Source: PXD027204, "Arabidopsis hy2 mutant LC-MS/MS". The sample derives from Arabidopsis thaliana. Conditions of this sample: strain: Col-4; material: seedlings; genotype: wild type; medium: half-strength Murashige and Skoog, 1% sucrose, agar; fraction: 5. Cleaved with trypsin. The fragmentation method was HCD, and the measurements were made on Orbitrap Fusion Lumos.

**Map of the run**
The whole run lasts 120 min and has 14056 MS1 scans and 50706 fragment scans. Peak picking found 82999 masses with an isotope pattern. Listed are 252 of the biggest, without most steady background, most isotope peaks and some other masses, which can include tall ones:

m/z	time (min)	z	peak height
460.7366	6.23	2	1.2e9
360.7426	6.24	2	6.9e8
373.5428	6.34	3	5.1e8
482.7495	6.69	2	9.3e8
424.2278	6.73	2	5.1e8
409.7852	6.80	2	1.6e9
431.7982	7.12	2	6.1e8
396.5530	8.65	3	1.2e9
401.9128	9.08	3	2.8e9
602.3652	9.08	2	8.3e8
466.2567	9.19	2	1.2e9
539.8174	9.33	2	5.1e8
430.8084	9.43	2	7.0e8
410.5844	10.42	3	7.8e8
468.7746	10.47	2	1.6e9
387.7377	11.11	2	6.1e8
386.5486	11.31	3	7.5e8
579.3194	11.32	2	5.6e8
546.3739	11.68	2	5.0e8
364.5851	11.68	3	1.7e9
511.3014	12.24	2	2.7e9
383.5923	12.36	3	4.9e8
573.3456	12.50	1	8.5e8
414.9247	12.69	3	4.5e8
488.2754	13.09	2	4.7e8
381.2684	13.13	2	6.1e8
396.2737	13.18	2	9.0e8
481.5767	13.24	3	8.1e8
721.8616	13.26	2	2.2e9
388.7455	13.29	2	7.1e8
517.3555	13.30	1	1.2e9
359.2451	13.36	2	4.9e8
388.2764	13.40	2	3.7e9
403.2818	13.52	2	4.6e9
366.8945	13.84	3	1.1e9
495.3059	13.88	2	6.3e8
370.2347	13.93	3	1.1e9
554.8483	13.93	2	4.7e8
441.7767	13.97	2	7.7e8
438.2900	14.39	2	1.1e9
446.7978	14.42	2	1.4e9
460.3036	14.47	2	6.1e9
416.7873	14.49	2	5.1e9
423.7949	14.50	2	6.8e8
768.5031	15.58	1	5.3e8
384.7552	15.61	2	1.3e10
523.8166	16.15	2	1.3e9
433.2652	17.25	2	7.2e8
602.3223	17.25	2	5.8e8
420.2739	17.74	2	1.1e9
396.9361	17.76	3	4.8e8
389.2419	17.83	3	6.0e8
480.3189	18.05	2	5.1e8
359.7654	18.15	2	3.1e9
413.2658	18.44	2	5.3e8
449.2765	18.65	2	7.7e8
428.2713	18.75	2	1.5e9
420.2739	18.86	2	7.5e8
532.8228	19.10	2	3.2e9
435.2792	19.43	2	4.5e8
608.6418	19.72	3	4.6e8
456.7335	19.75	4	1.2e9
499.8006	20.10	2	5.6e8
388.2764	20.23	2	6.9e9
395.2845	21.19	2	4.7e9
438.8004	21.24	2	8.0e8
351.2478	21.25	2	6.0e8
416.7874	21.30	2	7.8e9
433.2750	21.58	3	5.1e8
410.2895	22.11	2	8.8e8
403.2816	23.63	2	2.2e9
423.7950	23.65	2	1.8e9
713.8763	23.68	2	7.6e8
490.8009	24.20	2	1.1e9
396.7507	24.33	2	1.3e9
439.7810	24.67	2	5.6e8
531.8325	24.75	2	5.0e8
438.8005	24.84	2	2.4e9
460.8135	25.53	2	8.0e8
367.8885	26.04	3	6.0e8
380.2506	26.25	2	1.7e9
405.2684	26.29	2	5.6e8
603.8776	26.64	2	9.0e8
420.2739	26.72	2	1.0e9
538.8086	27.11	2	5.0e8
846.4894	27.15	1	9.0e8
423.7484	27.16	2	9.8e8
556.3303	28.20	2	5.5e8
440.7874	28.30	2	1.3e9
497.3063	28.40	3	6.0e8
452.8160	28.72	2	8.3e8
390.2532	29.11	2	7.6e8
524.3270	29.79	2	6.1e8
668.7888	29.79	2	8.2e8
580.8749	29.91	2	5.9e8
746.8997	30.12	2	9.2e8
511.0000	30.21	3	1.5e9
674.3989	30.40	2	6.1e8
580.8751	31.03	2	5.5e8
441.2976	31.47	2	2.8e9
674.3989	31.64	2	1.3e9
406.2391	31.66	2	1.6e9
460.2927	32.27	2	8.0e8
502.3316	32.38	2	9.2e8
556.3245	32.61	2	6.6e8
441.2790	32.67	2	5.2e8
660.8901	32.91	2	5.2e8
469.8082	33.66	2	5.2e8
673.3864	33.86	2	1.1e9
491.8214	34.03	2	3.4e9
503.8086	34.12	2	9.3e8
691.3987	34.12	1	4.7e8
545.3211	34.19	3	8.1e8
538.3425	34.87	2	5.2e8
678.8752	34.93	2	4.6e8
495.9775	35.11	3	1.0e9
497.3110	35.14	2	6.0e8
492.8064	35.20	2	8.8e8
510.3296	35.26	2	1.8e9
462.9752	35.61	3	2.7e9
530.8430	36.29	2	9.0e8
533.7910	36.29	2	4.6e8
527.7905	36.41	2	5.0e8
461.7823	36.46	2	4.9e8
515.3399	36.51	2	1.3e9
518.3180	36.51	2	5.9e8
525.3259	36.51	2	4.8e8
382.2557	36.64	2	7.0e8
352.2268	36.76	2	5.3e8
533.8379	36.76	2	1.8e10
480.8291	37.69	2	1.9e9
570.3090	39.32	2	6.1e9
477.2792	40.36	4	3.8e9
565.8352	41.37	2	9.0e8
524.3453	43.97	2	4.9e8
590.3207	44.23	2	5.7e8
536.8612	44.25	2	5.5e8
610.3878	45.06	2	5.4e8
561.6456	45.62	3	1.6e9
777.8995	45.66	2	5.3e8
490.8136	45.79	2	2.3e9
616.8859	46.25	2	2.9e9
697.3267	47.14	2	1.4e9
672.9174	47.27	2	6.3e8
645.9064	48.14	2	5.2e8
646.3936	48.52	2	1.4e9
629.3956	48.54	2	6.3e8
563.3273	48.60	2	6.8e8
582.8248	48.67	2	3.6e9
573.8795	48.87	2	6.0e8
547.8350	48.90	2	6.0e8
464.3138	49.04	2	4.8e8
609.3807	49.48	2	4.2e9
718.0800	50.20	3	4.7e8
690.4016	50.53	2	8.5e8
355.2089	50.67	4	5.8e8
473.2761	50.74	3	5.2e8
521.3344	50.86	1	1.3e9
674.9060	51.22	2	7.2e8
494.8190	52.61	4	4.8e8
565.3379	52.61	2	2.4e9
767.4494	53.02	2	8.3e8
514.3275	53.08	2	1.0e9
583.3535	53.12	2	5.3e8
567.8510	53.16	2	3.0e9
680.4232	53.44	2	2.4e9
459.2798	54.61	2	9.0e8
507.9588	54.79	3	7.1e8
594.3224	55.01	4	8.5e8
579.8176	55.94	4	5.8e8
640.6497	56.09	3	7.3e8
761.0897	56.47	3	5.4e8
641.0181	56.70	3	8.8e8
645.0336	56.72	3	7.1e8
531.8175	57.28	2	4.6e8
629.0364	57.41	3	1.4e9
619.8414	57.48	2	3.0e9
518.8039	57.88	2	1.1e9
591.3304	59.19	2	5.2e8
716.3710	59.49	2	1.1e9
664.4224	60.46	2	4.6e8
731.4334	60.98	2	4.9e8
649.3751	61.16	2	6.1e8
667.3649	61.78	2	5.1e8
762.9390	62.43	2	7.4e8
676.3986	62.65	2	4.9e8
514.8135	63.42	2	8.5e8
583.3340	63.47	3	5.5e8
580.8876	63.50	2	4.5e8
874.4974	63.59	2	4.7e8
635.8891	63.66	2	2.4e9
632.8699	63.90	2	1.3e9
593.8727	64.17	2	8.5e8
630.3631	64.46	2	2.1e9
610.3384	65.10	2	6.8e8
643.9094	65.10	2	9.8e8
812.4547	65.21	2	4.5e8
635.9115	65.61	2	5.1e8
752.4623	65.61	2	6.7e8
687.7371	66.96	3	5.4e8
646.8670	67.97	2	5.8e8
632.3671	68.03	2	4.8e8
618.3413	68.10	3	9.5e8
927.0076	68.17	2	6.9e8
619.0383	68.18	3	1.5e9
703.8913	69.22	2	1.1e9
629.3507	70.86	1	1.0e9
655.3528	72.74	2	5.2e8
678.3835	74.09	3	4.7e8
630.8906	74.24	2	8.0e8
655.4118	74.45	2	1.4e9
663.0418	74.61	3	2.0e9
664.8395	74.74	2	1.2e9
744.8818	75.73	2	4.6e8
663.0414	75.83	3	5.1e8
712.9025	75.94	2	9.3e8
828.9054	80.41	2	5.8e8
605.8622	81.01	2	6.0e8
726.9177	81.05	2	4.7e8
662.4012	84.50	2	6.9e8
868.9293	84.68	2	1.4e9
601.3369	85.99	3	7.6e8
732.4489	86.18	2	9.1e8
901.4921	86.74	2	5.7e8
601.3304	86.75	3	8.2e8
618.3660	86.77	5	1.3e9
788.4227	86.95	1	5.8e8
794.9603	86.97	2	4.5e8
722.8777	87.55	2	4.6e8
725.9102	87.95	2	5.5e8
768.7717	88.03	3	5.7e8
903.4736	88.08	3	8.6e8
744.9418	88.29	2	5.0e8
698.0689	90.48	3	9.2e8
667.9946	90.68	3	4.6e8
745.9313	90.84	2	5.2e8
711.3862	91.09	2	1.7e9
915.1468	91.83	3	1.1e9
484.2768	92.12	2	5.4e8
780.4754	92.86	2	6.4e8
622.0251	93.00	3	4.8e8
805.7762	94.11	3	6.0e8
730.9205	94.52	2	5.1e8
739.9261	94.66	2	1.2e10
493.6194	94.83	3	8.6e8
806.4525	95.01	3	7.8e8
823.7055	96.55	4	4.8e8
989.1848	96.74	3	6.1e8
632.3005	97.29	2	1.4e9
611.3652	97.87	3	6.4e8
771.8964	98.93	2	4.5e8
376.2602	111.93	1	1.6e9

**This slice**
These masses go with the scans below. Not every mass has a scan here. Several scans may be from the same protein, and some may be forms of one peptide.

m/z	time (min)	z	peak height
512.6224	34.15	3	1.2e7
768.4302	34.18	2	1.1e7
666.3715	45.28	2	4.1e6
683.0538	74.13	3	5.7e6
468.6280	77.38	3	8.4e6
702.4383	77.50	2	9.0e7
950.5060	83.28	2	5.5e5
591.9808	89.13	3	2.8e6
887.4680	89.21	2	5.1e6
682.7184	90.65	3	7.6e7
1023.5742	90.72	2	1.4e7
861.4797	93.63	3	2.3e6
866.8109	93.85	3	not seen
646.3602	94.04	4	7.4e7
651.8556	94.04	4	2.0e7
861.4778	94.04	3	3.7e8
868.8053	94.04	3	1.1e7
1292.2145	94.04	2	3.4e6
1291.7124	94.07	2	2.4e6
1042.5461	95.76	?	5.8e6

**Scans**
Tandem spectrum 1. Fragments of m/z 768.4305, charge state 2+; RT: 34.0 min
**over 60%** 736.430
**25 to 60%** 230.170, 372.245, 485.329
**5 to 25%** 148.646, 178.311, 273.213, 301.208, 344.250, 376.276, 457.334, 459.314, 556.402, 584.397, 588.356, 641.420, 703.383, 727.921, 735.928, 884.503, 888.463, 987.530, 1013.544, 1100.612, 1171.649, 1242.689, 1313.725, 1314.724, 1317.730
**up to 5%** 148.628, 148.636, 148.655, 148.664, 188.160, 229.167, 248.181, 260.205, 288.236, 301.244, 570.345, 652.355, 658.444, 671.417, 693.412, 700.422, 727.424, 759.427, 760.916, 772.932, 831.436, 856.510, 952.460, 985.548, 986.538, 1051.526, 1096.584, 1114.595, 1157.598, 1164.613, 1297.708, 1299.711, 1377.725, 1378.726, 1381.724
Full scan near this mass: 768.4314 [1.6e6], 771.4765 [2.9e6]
Top hit: [TMT6plex]-AAIVGQDEM[Oxidation]K[TMT6plex]
Posterior probability: 0.99
Fragment matches:
376.276	y_1
652.355	y_3
952.460	y_6
1051.526	y_7
1164.613	y_8
301.208	b_1
372.245	b_2
485.329	b_3
584.397	b_4
641.420	b_5
884.503	b_7
1013.544	b_8
459.314	y_2-CH4SO
588.356	y_3-CH4SO
703.383	y_4-CH4SO
831.436	y_5-CH4SO
888.463	y_6-CH4SO
987.530	y_7-CH4SO
1100.612	y_8-CH4SO
1171.649	y_9-CH4SO
1096.584	b_9-CH4SO
273.213	a_1
344.250	a_2
457.334	a_3
556.402	a_4
856.510	a_7
985.548	a_8
736.430	precursor-CH4SO++
759.427	precursor-H2O++
230.170	cleaved tag

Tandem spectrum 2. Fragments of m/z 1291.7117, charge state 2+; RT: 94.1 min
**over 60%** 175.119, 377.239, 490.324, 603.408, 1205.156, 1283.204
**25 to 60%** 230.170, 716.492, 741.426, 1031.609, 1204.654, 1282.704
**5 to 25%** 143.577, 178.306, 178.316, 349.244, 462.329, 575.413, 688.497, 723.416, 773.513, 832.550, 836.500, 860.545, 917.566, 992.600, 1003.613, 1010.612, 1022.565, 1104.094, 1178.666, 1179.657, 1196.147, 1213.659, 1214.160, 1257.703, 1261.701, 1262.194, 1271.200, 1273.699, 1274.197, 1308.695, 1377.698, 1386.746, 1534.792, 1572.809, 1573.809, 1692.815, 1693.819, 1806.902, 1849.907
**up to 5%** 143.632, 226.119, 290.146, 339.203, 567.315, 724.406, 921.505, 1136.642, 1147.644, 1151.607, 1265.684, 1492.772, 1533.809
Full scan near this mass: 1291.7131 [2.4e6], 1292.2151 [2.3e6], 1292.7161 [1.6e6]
Top hit: [TMT6plex]-FILIGSGNPEEGELRPQLLDR
Posterior probability: 0.99
Fragment matches:
175.119	y_1
290.146	y_2
741.426	y_6
1010.612	y_8
377.239	b_1
490.324	b_2
603.408	b_3
716.492	b_4
773.513	b_5
860.545	b_6
917.566	b_7
1031.609	b_8
1257.703	b_10
1386.746	b_11
1572.809	b_13
921.505	b_15++
1204.654	b_20++
723.416	y_6-H2O
724.406	y_6-NH3
992.600	y_8-H2O
1178.666	y_10-H2O
1179.657	y_10-NH3
1308.695	y_11-NH3
1533.809	y_13-H2O
1534.792	y_13-NH3
1849.907	y_17-NH3
1196.147	b_20-NH3++
349.244	a_1
462.329	a_2
575.413	a_3
688.497	a_4
832.550	a_6
1003.613	a_8
1282.704	precursor-H2O++
1283.204	precursor-NH3++
226.119	int(PQ)
339.203	int(PQL)
567.315	int(PQLLD)
230.170	cleaved tag
1205.156	b_20++ M+1
1573.809	b_13 M+1

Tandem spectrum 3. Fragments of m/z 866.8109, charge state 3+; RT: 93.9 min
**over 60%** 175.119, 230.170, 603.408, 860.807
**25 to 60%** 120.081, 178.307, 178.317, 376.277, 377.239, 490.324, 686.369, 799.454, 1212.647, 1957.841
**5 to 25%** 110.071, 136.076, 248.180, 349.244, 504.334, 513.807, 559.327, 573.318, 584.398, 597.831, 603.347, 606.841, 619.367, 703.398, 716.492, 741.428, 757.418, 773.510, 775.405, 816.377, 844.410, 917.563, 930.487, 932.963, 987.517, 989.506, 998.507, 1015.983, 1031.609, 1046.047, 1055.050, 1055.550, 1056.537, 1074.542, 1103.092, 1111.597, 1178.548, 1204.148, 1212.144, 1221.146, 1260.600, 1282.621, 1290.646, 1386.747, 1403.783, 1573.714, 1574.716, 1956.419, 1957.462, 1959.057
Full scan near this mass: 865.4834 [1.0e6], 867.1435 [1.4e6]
Against scan 2, the neutral mass is about 16.00 Da heavier. The peaks in common include that scan's b_2, b_3, b_4, b_5, b_7, b_8, b_11 and y_1. Moved by the same mass: scan 2's y_6 to 757.418.
Top hit: [TMT6plex]-FILIGSGNPEEGELRP[Oxidation]QLLDR
Posterior probability: 0.65
Fragment matches:
175.119	y_1
757.418	y_6
513.807	y_8++
606.841	y_10++
998.507	y_18++
1055.050	y_19++
1111.597	y_20++
377.239	b_1
490.324	b_2
603.408	b_3
716.492	b_4
773.510	b_5
917.563	b_7
1031.609	b_8
1386.747	b_11
597.831	y_10-H2O++
775.405	y_13-H2O++
932.963	y_17-H2O++
989.506	y_18-H2O++
1046.047	y_19-H2O++
1204.148	b_20-NH3++
349.244	a_1
860.807	precursor-H2O+++
120.081	imm. F
230.170	cleaved tag
1055.550	y_19++ M+1

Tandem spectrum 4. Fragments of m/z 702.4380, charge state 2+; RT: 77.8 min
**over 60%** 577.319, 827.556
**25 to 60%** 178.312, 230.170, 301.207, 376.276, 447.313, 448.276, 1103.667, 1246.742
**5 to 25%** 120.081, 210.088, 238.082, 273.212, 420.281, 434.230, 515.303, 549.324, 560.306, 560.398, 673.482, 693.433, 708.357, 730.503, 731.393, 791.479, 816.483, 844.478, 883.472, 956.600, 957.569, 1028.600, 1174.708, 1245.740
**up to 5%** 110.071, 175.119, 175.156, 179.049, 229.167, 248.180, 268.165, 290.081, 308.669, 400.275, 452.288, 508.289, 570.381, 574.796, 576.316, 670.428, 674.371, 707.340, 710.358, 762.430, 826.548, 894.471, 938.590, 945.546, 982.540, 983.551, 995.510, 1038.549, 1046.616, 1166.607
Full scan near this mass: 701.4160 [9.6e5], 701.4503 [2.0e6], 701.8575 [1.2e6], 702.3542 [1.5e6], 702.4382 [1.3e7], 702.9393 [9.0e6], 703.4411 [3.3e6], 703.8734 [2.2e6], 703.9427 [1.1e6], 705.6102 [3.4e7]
Top hit: [TMT6plex]-AFEPGLLAK[TMT6plex]
Posterior probability: 0.99
Fragment matches:
376.276	y_1
447.313	y_2
560.398	y_3
673.482	y_4
730.503	y_5
827.556	y_6
956.600	y_7
1103.667	y_8
301.207	b_1
448.276	b_2
577.319	b_3
674.371	b_4
731.393	b_5
844.478	b_6
957.569	b_7
1028.600	b_8
938.590	y_7-H2O
273.212	a_1
420.281	a_2
549.324	a_3
816.483	a_6
693.433	precursor-H2O++
268.165	int(PGL)
452.288	int(PGLLA)
120.081	imm. F
230.170	cleaved tag

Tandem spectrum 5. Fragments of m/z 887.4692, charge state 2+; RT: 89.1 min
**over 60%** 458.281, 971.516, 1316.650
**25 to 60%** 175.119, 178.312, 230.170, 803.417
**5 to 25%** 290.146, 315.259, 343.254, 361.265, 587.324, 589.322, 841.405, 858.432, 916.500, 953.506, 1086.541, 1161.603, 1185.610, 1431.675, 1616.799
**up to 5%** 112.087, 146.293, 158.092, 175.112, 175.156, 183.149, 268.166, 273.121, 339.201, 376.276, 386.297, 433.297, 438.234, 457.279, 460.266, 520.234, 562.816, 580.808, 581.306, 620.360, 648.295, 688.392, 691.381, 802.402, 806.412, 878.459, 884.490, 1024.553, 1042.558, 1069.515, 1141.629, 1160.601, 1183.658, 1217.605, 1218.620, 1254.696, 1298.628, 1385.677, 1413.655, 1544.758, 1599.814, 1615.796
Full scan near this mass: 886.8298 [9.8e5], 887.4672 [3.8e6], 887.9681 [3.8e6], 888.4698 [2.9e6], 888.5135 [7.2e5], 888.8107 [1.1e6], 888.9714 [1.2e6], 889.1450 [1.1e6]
Top hit: [TMT6plex]-IN[Deamidated]MVDLPLGATEDR
Posterior probability: 0.99
Fragment matches:
175.119	y_1
290.146	y_2
520.234	y_4
648.295	y_6
858.432	y_8
971.516	y_9
1086.541	y_10
1185.610	y_11
1316.650	y_12
1431.675	y_13
343.254	b_1
458.281	b_2
589.322	b_3
688.392	b_4
803.417	b_5
916.500	b_6
1183.658	b_9
1254.696	b_10
1599.814	b_13
158.092	y_1-NH3
273.121	y_2-NH3
841.405	y_8-NH3
953.506	y_9-H2O
1069.515	y_10-NH3
1413.655	y_13-H2O
315.259	a_1
878.459	precursor-H2O++
268.166	int(PLG)
339.201	int(PLGA)
112.087	imm. R-NH3
230.170	cleaved tag

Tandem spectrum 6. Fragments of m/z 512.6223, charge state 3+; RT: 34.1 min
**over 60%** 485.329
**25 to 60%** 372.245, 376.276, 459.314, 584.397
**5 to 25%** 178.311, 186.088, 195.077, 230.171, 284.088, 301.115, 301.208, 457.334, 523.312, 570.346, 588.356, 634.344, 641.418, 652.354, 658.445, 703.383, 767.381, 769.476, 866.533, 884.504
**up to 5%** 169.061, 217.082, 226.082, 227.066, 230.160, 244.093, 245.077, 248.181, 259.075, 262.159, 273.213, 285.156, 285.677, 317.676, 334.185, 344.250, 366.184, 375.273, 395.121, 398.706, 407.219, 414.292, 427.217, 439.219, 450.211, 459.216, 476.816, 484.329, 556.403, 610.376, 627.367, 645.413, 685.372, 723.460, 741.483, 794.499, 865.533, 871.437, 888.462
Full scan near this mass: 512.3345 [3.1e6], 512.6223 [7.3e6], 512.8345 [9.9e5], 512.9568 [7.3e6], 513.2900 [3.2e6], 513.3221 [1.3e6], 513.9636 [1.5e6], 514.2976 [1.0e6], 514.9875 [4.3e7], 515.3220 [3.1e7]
The same neutral mass as scan 1, in a different charge state and at about the same time. Shared peaks include that scan's b_1, b_2, b_3, b_4, b_5, b_7, y_1 and y_3.
Top hit: [TMT6plex]-AAIVGQDEM[Oxidation]K[TMT6plex]
Posterior probability: 0.99
Fragment matches:
376.276	y_1
523.312	y_2
262.159	y_2++
652.354	y_3
767.381	y_4
301.208	b_1
372.245	b_2
485.329	b_3
584.397	b_4
641.418	b_5
769.476	b_6
884.504	b_7
459.314	y_2-CH4SO
230.160	y_2-CH4SO++
588.356	y_3-CH4SO
634.344	y_3-H2O
317.676	y_3-H2O++
703.383	y_4-CH4SO
439.219	y_5-H2O++
888.462	y_6-CH4SO
273.213	a_1
344.250	a_2
457.334	a_3
556.403	a_4
741.483	a_6
186.088	int(GQ)
217.082	int(DE-CO)
227.066	int(DE-H2O)
244.093	int(QD)
245.077	int(DE)
285.156	int(VGQ)
301.115	int(GQD)
230.171	cleaved tag

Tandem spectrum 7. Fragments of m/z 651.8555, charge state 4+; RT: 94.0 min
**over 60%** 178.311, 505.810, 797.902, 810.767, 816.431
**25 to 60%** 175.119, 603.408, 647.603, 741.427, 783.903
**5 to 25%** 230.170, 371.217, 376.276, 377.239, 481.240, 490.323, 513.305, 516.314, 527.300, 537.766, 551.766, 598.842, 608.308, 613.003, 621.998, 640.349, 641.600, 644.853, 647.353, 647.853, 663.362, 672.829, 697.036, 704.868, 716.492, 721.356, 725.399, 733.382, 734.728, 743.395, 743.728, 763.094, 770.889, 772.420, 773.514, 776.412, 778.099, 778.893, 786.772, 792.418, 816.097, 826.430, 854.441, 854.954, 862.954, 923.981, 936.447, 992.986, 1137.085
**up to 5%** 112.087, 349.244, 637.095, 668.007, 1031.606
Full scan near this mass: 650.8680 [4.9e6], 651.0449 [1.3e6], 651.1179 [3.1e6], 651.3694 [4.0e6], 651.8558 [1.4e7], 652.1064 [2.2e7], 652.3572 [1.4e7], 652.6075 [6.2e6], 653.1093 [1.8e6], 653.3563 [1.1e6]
Against scan 2, this peptide measures about 21.98 Da heavier. Shared peaks include that scan's b_1, b_2, b_3, b_4, b_5, b_8, y_1 and y_6.
Top hit: [TMT6plex]-FILIGSGNPEEGELRPQLLDR and a sodium ion in place of a proton (+21.982 Da), position not fixed by the fragments
Posterior probability: 0.90
Fragment matches:
175.119	y_1
516.314	y_4
741.427	y_6
371.217	y_6++
505.810	y_8++
598.842	y_10++
663.362	y_11++
668.007	y_18+++
743.395	y_20+++
377.239	b_1
490.323	b_2
603.408	b_3
716.492	b_4
773.514	b_5
1031.606	b_8
778.893	y_13-NH3++
936.447	y_17-NH3++
992.986	y_18-NH3++
923.981	b_15-NH3++
349.244	a_1
647.353	precursor-H2O++++
647.603	precursor-NH3++++
112.087	imm. R-NH3
230.170	cleaved tag
647.853	precursor-NH3++++ M+1
743.728	y_20+++ M+1

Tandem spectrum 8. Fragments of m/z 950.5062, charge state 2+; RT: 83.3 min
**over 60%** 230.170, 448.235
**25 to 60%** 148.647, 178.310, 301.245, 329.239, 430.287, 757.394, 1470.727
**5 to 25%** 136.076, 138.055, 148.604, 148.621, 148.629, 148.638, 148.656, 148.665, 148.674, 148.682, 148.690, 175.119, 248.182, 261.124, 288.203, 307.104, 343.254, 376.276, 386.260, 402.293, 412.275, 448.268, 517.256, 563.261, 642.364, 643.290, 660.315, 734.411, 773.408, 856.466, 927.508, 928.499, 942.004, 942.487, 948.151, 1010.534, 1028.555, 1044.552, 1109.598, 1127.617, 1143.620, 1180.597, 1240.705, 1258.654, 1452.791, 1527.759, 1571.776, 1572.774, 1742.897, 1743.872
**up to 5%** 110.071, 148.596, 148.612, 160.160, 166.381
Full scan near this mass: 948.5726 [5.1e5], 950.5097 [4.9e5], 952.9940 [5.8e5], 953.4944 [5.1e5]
Top hit: [TMT6plex]-VTPDDVATVIPN[Deamidated]C[Carbamidomethyl]LR
Posterior probability: 0.99
Fragment matches:
175.119	y_1
288.203	y_2
448.235	y_3
563.261	y_4
660.315	y_5
1044.552	y_9
1143.620	y_10
1258.654	y_11
1470.727	y_13
1571.776	y_14
329.239	b_1
430.287	b_2
642.364	b_4
757.394	b_5
856.466	b_6
927.508	b_7
1028.555	b_8
1127.617	b_9
1240.705	b_10
1452.791	b_12
643.290	y_5-NH3
412.275	b_2-H2O
1010.534	b_8-H2O
1109.598	b_9-H2O
301.245	a_1
402.293	a_2
942.004	precursor-NH3++
230.170	cleaved tag
1572.774	y_14 M+1

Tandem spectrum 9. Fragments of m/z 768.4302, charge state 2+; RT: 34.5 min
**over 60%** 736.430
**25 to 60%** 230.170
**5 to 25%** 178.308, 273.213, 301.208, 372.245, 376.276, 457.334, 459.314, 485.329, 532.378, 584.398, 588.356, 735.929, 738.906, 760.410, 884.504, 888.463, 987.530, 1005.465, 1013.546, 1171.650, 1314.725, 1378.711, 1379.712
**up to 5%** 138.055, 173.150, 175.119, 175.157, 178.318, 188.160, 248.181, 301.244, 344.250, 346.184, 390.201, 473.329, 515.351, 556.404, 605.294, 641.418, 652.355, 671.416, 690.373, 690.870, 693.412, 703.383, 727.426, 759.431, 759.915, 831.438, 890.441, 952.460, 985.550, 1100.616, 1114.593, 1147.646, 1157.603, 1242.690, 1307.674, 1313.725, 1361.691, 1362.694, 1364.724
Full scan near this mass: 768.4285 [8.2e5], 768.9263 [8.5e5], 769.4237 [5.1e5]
The same precursor as scan 1. Shared peaks include scan 1's b_3, b_4, b_5, b_7, b_8, y_1, y_3 and y_6.
Top hit: [TMT6plex]-AAIVGQDEM[Oxidation]K[TMT6plex]
Posterior probability: 0.99
Fragment matches:
376.276	y_1
652.355	y_3
952.460	y_6
301.208	b_1
372.245	b_2
485.329	b_3
584.398	b_4
641.418	b_5
884.504	b_7
1013.546	b_8
459.314	y_2-CH4SO
588.356	y_3-CH4SO
703.383	y_4-CH4SO
831.438	y_5-CH4SO
888.463	y_6-CH4SO
987.530	y_7-CH4SO
1100.616	y_8-CH4SO
1171.650	y_9-CH4SO
273.213	a_1
344.250	a_2
457.334	a_3
556.404	a_4
985.550	a_8
736.430	precursor-CH4SO++
759.431	precursor-H2O++
759.915	precursor-NH3++
230.170	cleaved tag

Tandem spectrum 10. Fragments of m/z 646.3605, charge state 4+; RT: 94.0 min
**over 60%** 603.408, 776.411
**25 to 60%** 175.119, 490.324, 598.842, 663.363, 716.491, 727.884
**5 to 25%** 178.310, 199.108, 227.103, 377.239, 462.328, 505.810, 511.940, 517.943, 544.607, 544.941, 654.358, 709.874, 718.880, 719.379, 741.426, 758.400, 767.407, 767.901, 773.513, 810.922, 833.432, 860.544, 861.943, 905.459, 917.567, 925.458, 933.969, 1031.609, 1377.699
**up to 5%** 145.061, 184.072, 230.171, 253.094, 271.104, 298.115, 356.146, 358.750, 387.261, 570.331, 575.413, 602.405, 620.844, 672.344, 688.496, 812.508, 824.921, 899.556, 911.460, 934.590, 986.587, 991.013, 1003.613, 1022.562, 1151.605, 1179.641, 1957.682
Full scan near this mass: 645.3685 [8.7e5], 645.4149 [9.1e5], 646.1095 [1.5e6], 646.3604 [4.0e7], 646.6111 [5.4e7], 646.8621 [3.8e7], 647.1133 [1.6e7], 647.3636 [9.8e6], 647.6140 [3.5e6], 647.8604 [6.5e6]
Same neutral mass as scan 2, at another charge and at about the same time. The peaks in common include scan 2's b_3, b_4, b_5, b_6, b_7, b_8, y_1 and y_6.
Top hit: [TMT6plex]-FILIGSGNPEEGELRPQLLDR
Posterior probability: 0.99
Fragment matches:
175.119	y_1
741.426	y_6
505.810	y_8++
570.331	y_9++
598.842	y_10++
663.363	y_11++
727.884	y_12++
776.411	y_13++
517.943	y_13+++
833.432	y_14++
861.943	y_15++
905.459	y_16++
933.969	y_17++
377.239	b_1
490.324	b_2
603.408	b_3
716.491	b_4
773.513	b_5
860.544	b_6
917.567	b_7
1031.609	b_8
1179.641	y_10-NH3
654.358	y_11-H2O++
718.880	y_12-H2O++
767.407	y_13-H2O++
767.901	y_13-NH3++
824.921	y_14-NH3++
925.458	y_17-NH3++
899.556	b_7-H2O
462.328	a_2
575.413	a_3
688.496	a_4
1003.613	a_8
145.061	int(GS)
199.108	int(PE-CO)
227.103	int(PE)
356.146	int(PEE)
230.171	cleaved tag
719.379	y_12-H2O++ M+1

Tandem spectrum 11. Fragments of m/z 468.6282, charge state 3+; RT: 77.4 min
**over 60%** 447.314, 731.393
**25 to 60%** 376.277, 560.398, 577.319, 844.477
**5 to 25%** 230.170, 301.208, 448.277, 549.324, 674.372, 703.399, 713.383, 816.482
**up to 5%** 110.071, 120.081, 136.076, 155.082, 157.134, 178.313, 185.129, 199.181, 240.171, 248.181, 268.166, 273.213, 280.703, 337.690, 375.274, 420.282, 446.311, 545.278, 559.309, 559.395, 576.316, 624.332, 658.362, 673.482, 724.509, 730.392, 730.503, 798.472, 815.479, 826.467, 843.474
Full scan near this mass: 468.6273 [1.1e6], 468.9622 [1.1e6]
The same neutral mass as scan 4, at another charge and at about the same time. Recurring here: that scan's b_4, b_5, b_6, y_1, y_2, y_3, y_4 and y_5.
Top hit: [TMT6plex]-AFEPGLLAK[TMT6plex]
Posterior probability: 0.99
Fragment matches:
376.277	y_1
447.314	y_2
560.398	y_3
280.703	y_3++
673.482	y_4
730.503	y_5
301.208	b_1
448.277	b_2
577.319	b_3
674.372	b_4
731.393	b_5
844.477	b_6
559.309	b_3-H2O
713.383	b_5-H2O
826.467	b_6-H2O
273.213	a_1
420.282	a_2
549.324	a_3
703.399	a_5
816.482	a_6
155.082	int(PG)
157.134	int(LA-CO)
185.129	int(LA)
268.166	int(PGL)
120.081	imm. F
230.170	cleaved tag

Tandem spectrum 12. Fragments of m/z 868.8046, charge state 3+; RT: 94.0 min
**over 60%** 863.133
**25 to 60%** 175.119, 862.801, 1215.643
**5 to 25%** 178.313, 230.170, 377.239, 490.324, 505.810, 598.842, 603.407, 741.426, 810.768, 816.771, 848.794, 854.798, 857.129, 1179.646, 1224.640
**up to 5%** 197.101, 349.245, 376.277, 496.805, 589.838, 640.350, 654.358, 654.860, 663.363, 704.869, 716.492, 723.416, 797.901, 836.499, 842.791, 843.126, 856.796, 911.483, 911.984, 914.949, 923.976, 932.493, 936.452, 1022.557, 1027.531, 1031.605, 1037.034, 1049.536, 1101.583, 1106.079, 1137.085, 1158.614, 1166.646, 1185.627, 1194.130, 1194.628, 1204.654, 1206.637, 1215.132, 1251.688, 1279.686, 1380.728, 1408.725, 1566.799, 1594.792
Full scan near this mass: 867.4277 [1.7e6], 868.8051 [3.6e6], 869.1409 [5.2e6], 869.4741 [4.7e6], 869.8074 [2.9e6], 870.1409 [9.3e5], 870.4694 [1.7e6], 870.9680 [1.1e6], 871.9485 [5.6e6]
Same neutral mass as scan 7, in a different charge state and at about the same time. Recurring here: that scan's b_3, b_4, b_8, y_1, y_6, y_8++, y_10++ and y_11++.
Top hit: [TMT6plex]-FILIGSGNPEEGELRPQLLDR plus a sodium ion in place of a proton (+21.982 Da), site not determined
Posterior probability: 0.90
Fragment matches:
175.119	y_1
741.426	y_6
505.810	y_8++
598.842	y_10++
663.363	y_11++
377.239	b_1
490.324	b_2
603.407	b_3
716.492	b_4
1031.605	b_8
1279.686	b_10
1408.725	b_11
1594.792	b_13
932.493	b_15++
1101.583	b_18++
1215.643	b_20++
723.416	y_6-H2O
496.805	y_8-H2O++
1179.646	y_10-NH3
589.838	y_10-H2O++
654.358	y_11-H2O++
936.452	y_17-NH3++
1049.536	y_19-NH3++
1106.079	y_20-NH3++
923.976	b_15-NH3++
1206.637	b_20-H2O++
349.245	a_1
1251.688	a_10
1380.728	a_11
1566.799	a_13
862.801	precursor-H2O+++
863.133	precursor-NH3+++
230.170	cleaved tag
654.860	y_11-H2O++ M+1

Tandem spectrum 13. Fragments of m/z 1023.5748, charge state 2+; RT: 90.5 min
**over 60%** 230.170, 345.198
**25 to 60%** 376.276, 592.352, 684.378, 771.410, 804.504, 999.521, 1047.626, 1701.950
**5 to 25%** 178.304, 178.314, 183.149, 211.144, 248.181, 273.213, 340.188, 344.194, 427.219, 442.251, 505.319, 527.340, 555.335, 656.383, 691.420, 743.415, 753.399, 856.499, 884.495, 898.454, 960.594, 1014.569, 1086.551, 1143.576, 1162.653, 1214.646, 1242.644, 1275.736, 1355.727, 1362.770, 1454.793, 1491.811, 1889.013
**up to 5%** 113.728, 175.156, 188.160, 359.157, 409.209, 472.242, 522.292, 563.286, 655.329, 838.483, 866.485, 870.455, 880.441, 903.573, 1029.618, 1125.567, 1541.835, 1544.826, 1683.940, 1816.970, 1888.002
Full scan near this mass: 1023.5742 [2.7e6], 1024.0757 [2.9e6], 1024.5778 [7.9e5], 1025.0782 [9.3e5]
Top hit: [TMT6plex]-DPLESIDSGVLVSEK[TMT6plex]
Posterior probability: 0.99
Fragment matches:
376.276	y_1
505.319	y_2
592.352	y_3
691.420	y_4
804.504	y_5
903.573	y_6
960.594	y_7
1047.626	y_8
1162.653	y_9
1275.736	y_10
1362.770	y_11
1491.811	y_12
1701.950	y_14
345.198	b_1
442.251	b_2
555.335	b_3
684.378	b_4
771.410	b_5
884.495	b_6
999.521	b_7
1086.551	b_8
1143.576	b_9
1242.644	b_10
1355.727	b_11
1454.793	b_12
1541.835	b_13
1029.618	y_8-H2O
1683.940	y_14-H2O
753.399	b_5-H2O
866.485	b_6-H2O
1125.567	b_9-H2O
527.340	a_3
656.383	a_4
743.415	a_5
856.499	a_6
1214.646	a_10
1014.569	precursor-H2O++
183.149	int(PL-CO)
211.144	int(PL)
340.188	int(PLE)
359.157	int(DSGV)
427.219	int(PLES)
655.329	int(PLESID)
230.170	cleaved tag

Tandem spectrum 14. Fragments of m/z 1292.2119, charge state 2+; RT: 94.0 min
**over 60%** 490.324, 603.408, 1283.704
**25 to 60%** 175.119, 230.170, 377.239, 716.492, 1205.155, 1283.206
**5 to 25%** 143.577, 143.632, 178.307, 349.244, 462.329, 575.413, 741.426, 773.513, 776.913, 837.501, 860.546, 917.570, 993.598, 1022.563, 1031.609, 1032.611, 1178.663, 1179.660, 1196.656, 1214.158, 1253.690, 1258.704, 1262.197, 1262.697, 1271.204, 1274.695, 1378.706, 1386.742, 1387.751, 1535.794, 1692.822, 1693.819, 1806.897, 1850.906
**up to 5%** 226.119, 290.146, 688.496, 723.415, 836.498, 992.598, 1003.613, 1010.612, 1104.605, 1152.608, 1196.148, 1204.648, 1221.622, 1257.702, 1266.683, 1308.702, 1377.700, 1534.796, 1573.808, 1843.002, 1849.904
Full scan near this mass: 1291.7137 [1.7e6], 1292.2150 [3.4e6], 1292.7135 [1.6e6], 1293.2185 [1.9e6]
Top hit: [TMT6plex]-FILIGSGNPEEGELRPQLLDR via the M+1 peak
Posterior probability: 0.98
Fragment matches:
175.119	y_1
290.146	y_2
741.426	y_6
1010.612	y_8
377.239	b_1
490.324	b_2
603.408	b_3
716.492	b_4
773.513	b_5
860.546	b_6
917.570	b_7
1031.609	b_8
1257.702	b_10
1386.742	b_11
1204.648	b_20++
723.415	y_6-H2O
992.598	y_8-H2O
1178.663	y_10-H2O
1179.660	y_10-NH3
1308.702	y_11-NH3
1534.796	y_13-NH3
1849.904	y_17-NH3
1196.148	b_20-NH3++
349.244	a_1
462.329	a_2
575.413	a_3
688.496	a_4
1003.613	a_8
1283.206	precursor-NH3++
226.119	int(PQ)
230.170	cleaved tag
993.598	y_8-H2O M+1
1032.611	b_8 M+1
1196.656	b_20-NH3++ M+1
1205.155	b_20++ M+1
1258.704	b_10 M+1
1283.704	precursor-NH3++ M+1
1387.751	b_11 M+1
1535.794	y_13-NH3 M+1
1850.906	y_17-NH3 M+1

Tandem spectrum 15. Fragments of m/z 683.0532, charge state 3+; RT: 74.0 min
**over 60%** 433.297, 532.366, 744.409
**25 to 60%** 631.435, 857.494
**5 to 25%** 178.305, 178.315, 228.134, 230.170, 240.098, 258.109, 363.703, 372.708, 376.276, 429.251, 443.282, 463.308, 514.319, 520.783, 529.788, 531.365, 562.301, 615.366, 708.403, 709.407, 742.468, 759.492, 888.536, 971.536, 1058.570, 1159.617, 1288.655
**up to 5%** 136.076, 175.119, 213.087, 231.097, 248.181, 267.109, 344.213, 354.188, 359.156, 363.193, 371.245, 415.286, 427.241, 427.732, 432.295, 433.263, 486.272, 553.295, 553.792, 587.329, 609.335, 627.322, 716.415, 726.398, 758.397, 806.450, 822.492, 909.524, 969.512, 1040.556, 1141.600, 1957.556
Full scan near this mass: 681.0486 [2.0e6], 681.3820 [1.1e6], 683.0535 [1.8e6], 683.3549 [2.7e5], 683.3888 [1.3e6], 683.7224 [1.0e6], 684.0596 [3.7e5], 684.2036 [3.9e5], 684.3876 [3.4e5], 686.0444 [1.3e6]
Top hit: [TMT6plex]-NVATEINSTEQVVGK[TMT6plex]
Posterior probability: 0.99
Fragment matches:
376.276	y_1
433.297	y_2
532.366	y_3
631.435	y_4
759.492	y_5
888.536	y_6
344.213	b_1
443.282	b_2
514.319	b_3
615.366	b_4
744.409	b_5
857.494	b_6
971.536	b_7
1058.570	b_8
1159.617	b_9
1288.655	b_10
742.468	y_5-NH3
726.398	b_5-H2O
1040.556	b_8-H2O
1141.600	b_9-H2O
415.286	a_2
716.415	a_5
213.087	int(TE-H2O)
228.134	int(IN)
231.097	int(TE)
240.098	int(EQ-H2O)
258.109	int(EQ)
359.156	int(TEQ)
230.170	cleaved tag

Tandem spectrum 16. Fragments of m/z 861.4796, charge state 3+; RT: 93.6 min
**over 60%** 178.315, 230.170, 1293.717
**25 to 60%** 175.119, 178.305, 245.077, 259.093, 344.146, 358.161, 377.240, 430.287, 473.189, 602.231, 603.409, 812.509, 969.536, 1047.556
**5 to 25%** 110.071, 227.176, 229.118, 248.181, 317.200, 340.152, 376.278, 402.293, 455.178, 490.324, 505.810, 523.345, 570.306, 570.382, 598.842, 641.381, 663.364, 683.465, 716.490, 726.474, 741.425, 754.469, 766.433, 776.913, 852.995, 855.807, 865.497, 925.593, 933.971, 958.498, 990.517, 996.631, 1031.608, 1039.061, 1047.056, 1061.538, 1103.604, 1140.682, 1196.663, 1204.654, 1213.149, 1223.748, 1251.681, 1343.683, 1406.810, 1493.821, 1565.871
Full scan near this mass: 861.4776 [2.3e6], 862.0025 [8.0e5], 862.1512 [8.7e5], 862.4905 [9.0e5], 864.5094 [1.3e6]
The same neutral mass as scan 10, at another charge and at about the same time. Recurring here: scan 10's b_4, b_8, y_1, y_6, y_8++, y_10++, y_11++ and y_17++.
Top hit: [TMT6plex]-FILIGSGNPEEGELRPQLLDR
Posterior probability: 0.99
Fragment matches:
175.119	y_1
741.425	y_6
505.810	y_8++
598.842	y_10++
663.364	y_11++
933.971	y_17++
990.517	y_18++
1047.056	y_19++
1103.604	y_20++
377.240	b_1
490.324	b_2
603.409	b_3
716.490	b_4
1031.608	b_8
1204.654	b_20++
855.807	precursor-NH3+++
230.170	cleaved tag
Probable second peptide in the scan: [TMT6plex]-SLPNLPLVVEDAAR, 2+, precursor 862.00. Ions: b_2 430.287, b_4 641.381, b_5 754.469, y_9 969.536, y_11 1196.663, y_12 1293.717, b_11 1406.810

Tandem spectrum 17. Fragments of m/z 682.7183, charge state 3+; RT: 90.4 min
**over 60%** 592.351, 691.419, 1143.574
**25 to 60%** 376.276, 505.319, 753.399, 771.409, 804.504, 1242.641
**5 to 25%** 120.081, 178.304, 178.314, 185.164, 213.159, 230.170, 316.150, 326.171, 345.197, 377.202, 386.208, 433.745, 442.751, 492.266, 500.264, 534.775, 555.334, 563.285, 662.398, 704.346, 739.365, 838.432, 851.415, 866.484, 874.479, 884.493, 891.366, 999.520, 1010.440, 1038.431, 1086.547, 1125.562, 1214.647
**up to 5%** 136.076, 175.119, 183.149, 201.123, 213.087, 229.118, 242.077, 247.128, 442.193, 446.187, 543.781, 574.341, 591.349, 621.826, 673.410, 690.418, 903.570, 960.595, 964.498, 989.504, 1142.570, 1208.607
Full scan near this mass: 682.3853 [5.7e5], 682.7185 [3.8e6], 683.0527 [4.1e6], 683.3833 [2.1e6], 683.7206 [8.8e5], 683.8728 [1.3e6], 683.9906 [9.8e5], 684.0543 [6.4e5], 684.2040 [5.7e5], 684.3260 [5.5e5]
Same neutral mass as scan 13, in a different charge state and at about the same time. Recurring here: that scan's b_10, y_1, y_2, y_3, y_4, y_5, y_6 and y_7.
Top hit: [TMT6plex]-DPLESIDSGVLVSEK[TMT6plex]
Posterior probability: 0.99
Fragment matches:
376.276	y_1
505.319	y_2
592.351	y_3
691.419	y_4
804.504	y_5
903.570	y_6
960.595	y_7
345.197	b_1
555.334	b_3
771.409	b_5
884.493	b_6
999.520	b_7
1086.547	b_8
1143.574	b_9
1242.641	b_10
574.341	y_3-H2O
673.410	y_4-H2O
753.399	b_5-H2O
866.484	b_6-H2O
1125.562	b_9-H2O
1214.647	a_10
185.164	int(VL-CO)
201.123	int(SI)
213.159	int(VL)
229.118	int(ID)
316.150	int(SID)
230.170	cleaved tag

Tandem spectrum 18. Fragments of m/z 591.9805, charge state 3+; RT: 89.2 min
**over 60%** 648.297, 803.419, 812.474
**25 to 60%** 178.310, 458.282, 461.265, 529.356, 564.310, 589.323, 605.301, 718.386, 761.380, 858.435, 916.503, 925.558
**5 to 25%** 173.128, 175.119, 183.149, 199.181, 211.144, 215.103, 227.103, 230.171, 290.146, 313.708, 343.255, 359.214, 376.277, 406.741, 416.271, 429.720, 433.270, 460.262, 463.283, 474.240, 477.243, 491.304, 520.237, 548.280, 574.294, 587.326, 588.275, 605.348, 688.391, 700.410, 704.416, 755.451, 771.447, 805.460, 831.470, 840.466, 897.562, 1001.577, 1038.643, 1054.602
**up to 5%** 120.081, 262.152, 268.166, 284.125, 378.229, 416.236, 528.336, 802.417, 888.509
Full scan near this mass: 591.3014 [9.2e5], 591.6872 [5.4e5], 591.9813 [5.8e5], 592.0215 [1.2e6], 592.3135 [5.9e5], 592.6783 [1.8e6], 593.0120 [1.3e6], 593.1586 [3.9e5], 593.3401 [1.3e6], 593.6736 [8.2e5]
The same neutral mass as scan 5, in a different charge state and at about the same time. Shared peaks include that scan's b_4, b_5, b_6, y_1, y_2, y_4, y_6 and y_8.
Top hit: [TMT6plex]-IN[Deamidated]MVDLPLGATEDR
Posterior probability: 0.99
Fragment matches:
175.119	y_1
290.146	y_2
520.237	y_4
648.297	y_6
761.380	y_7
858.435	y_8
429.720	y_8++
343.255	b_1
458.282	b_2
589.323	b_3
688.391	b_4
803.419	b_5
916.503	b_6
888.509	a_6
268.166	int(PLG)
230.171	cleaved tag

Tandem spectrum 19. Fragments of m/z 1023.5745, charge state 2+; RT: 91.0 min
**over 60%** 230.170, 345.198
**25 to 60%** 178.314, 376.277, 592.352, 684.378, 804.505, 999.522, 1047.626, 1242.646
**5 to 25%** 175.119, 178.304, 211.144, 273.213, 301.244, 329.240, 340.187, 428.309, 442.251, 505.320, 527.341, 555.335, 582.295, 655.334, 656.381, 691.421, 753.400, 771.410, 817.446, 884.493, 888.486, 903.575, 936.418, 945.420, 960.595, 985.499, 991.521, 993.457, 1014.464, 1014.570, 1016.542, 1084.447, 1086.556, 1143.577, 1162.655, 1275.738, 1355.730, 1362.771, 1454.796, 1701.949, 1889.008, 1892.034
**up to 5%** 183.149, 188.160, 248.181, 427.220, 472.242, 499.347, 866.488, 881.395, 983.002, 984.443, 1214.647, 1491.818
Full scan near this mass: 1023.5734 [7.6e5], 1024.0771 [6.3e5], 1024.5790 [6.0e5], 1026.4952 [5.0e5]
The same precursor as scan 13. Shared peaks include that scan's y_6, y_7, y_8, y_9, y_10, y_11, y_12 and y_14.
Top hit: [TMT6plex]-DPLESIDSGVLVSEK[TMT6plex]
Posterior probability: 0.99
Fragment matches:
376.277	y_1
505.320	y_2
592.352	y_3
691.421	y_4
804.505	y_5
903.575	y_6
960.595	y_7
1047.626	y_8
1162.655	y_9
1275.738	y_10
1362.771	y_11
1491.818	y_12
1701.949	y_14
345.198	b_1
442.251	b_2
555.335	b_3
684.378	b_4
771.410	b_5
884.493	b_6
999.522	b_7
1086.556	b_8
1143.577	b_9
1242.646	b_10
1355.730	b_11
1454.796	b_12
753.400	b_5-H2O
866.488	b_6-H2O
527.341	a_3
656.381	a_4
1214.647	a_10
1014.570	precursor-H2O++
183.149	int(PL-CO)
211.144	int(PL)
340.187	int(PLE)
427.220	int(PLES)
655.334	int(PLESID)
230.170	cleaved tag

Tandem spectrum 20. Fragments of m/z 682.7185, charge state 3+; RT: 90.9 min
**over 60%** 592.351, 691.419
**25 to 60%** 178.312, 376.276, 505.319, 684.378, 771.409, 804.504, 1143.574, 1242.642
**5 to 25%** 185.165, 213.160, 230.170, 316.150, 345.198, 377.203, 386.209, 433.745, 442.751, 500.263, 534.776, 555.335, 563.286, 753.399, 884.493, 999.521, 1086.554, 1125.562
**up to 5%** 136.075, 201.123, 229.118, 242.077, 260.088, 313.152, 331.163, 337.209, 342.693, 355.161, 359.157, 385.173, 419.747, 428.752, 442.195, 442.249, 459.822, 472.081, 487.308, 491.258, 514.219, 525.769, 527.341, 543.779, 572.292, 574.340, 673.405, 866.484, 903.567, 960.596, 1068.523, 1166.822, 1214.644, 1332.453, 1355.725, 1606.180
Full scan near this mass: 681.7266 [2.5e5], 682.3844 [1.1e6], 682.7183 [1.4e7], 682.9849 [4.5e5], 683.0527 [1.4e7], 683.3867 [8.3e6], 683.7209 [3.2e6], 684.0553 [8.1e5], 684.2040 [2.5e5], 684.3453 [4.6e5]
The same precursor as scan 17. Recurring here: scan 17's b_10, y_1, y_2, y_3, y_4, y_5, y_6 and y_7.
Top hit: [TMT6plex]-DPLESIDSGVLVSEK[TMT6plex]
Posterior probability: 0.99
Fragment matches:
376.276	y_1
505.319	y_2
592.351	y_3
691.419	y_4
804.504	y_5
903.567	y_6
960.596	y_7
345.198	b_1
442.249	b_2
555.335	b_3
684.378	b_4
771.409	b_5
884.493	b_6
999.521	b_7
1086.554	b_8
1143.574	b_9
1242.642	b_10
1355.725	b_11
487.308	y_2-H2O
574.340	y_3-H2O
673.405	y_4-H2O
337.209	y_4-H2O++
753.399	b_5-H2O
866.484	b_6-H2O
1125.562	b_9-H2O
527.341	a_3
1214.644	a_10
185.165	int(VL-CO)
201.123	int(SI)
213.160	int(VL)
229.118	int(ID)
242.077	int(DSG-H2O)
260.088	int(DSG)
316.150	int(SID)
359.157	int(DSGV)
230.170	cleaved tag

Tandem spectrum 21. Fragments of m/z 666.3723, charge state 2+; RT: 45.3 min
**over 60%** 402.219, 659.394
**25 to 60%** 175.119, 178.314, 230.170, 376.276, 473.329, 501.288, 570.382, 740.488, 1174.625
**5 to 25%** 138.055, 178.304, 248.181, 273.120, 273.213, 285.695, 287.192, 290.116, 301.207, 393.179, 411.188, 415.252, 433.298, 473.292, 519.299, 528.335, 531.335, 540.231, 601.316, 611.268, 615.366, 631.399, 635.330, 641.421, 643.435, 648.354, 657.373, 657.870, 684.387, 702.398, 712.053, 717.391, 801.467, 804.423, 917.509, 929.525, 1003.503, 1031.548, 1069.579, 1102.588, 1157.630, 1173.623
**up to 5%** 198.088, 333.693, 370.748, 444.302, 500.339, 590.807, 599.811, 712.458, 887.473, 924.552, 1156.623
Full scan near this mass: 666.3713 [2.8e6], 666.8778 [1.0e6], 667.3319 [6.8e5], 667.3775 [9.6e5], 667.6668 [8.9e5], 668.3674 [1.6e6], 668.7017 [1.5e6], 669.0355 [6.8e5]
Top hit: [TMT6plex]-ANLSSVQIDR
Posterior probability: 0.90
Fragment matches:
175.119	y_1
717.391	y_6
804.423	y_7
917.509	y_8
1031.548	y_9
301.207	b_1
415.252	b_2
528.335	b_3
615.366	b_4
702.398	b_5
801.467	b_6
929.525	b_7
1157.630	b_9
273.120	y_2-NH3
684.387	b_5-H2O
273.213	a_1
500.339	a_3
657.373	precursor-H2O++
657.870	precursor-NH3++
230.170	cleaved tag

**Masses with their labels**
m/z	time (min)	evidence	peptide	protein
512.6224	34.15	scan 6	[TMT6plex]-AAIVGQDEM[Oxidation]K[TMT6plex]	CHLI1 (or a close relative)
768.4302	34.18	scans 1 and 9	[TMT6plex]-AAIVGQDEM[Oxidation]K[TMT6plex]	CHLI1 (or a close relative)
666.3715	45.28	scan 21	[TMT6plex]-ANLSSVQIDR	CHLI1
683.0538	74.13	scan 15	[TMT6plex]-NVATEINSTEQVVGK[TMT6plex]	CHLI1
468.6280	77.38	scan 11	[TMT6plex]-AFEPGLLAK[TMT6plex]	CHLI1 (or a close relative)
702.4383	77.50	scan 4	[TMT6plex]-AFEPGLLAK[TMT6plex]	CHLI1 (or a close relative)
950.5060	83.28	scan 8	[TMT6plex]-VTPDDVATVIPN[Deamidated]C[Carbamidomethyl]LR	CHLI1
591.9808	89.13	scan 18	[TMT6plex]-IN[Deamidated]MVDLPLGATEDR	CHLI1 (or a close relative)
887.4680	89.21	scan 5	[TMT6plex]-IN[Deamidated]MVDLPLGATEDR	CHLI1 (or a close relative)
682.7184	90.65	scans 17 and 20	[TMT6plex]-DPLESIDSGVLVSEK[TMT6plex]	CHLI1
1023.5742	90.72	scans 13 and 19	[TMT6plex]-DPLESIDSGVLVSEK[TMT6plex]	CHLI1
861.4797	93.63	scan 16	[TMT6plex]-FILIGSGNPEEGELRPQLLDR	CHLI1 (or a close relative)
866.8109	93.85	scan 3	[TMT6plex]-FILIGSGNPEEGELRP[Oxidation]QLLDR (uncertain)	CHLI1 (or a close relative), if the peptide is right
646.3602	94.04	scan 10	[TMT6plex]-FILIGSGNPEEGELRPQLLDR	CHLI1 (or a close relative)
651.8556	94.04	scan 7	[TMT6plex]-FILIGSGNPEEGELRPQLLDR, carrying a sodium ion in place of a proton (+21.982 Da) at an undetermined site	CHLI1 (or a close relative)
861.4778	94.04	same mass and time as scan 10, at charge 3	[TMT6plex]-FILIGSGNPEEGELRPQLLDR	CHLI1 (or a close relative)
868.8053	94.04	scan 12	[TMT6plex]-FILIGSGNPEEGELRPQLLDR and a sodium ion in place of a proton (+21.982 Da), position not fixed by the fragments	CHLI1 (or a close relative)
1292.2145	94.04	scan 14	[TMT6plex]-FILIGSGNPEEGELRPQLLDR via the M+1 peak	CHLI1 (or a close relative)
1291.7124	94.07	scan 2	[TMT6plex]-FILIGSGNPEEGELRPQLLDR	CHLI1 (or a close relative)
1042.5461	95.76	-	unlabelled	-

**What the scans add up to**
- Scans 1, 2, 4, 5, 6, 7, 8, 9, 10, 11, 12, 13, 14, 15, 16, 17, 18, 19, 20 and 21: 8 peptides of Magnesium-chelatase subunit ChlI-1, chloroplastic (CHLI1, P16127). These scans cover residues 63-77, 91-100, 178-191, 208-216, 262-282, 335-344, 384-398 and 404-418 of its 424 residues. 4 of the peptides could also come from a close relative. Scan 3 may belong here too.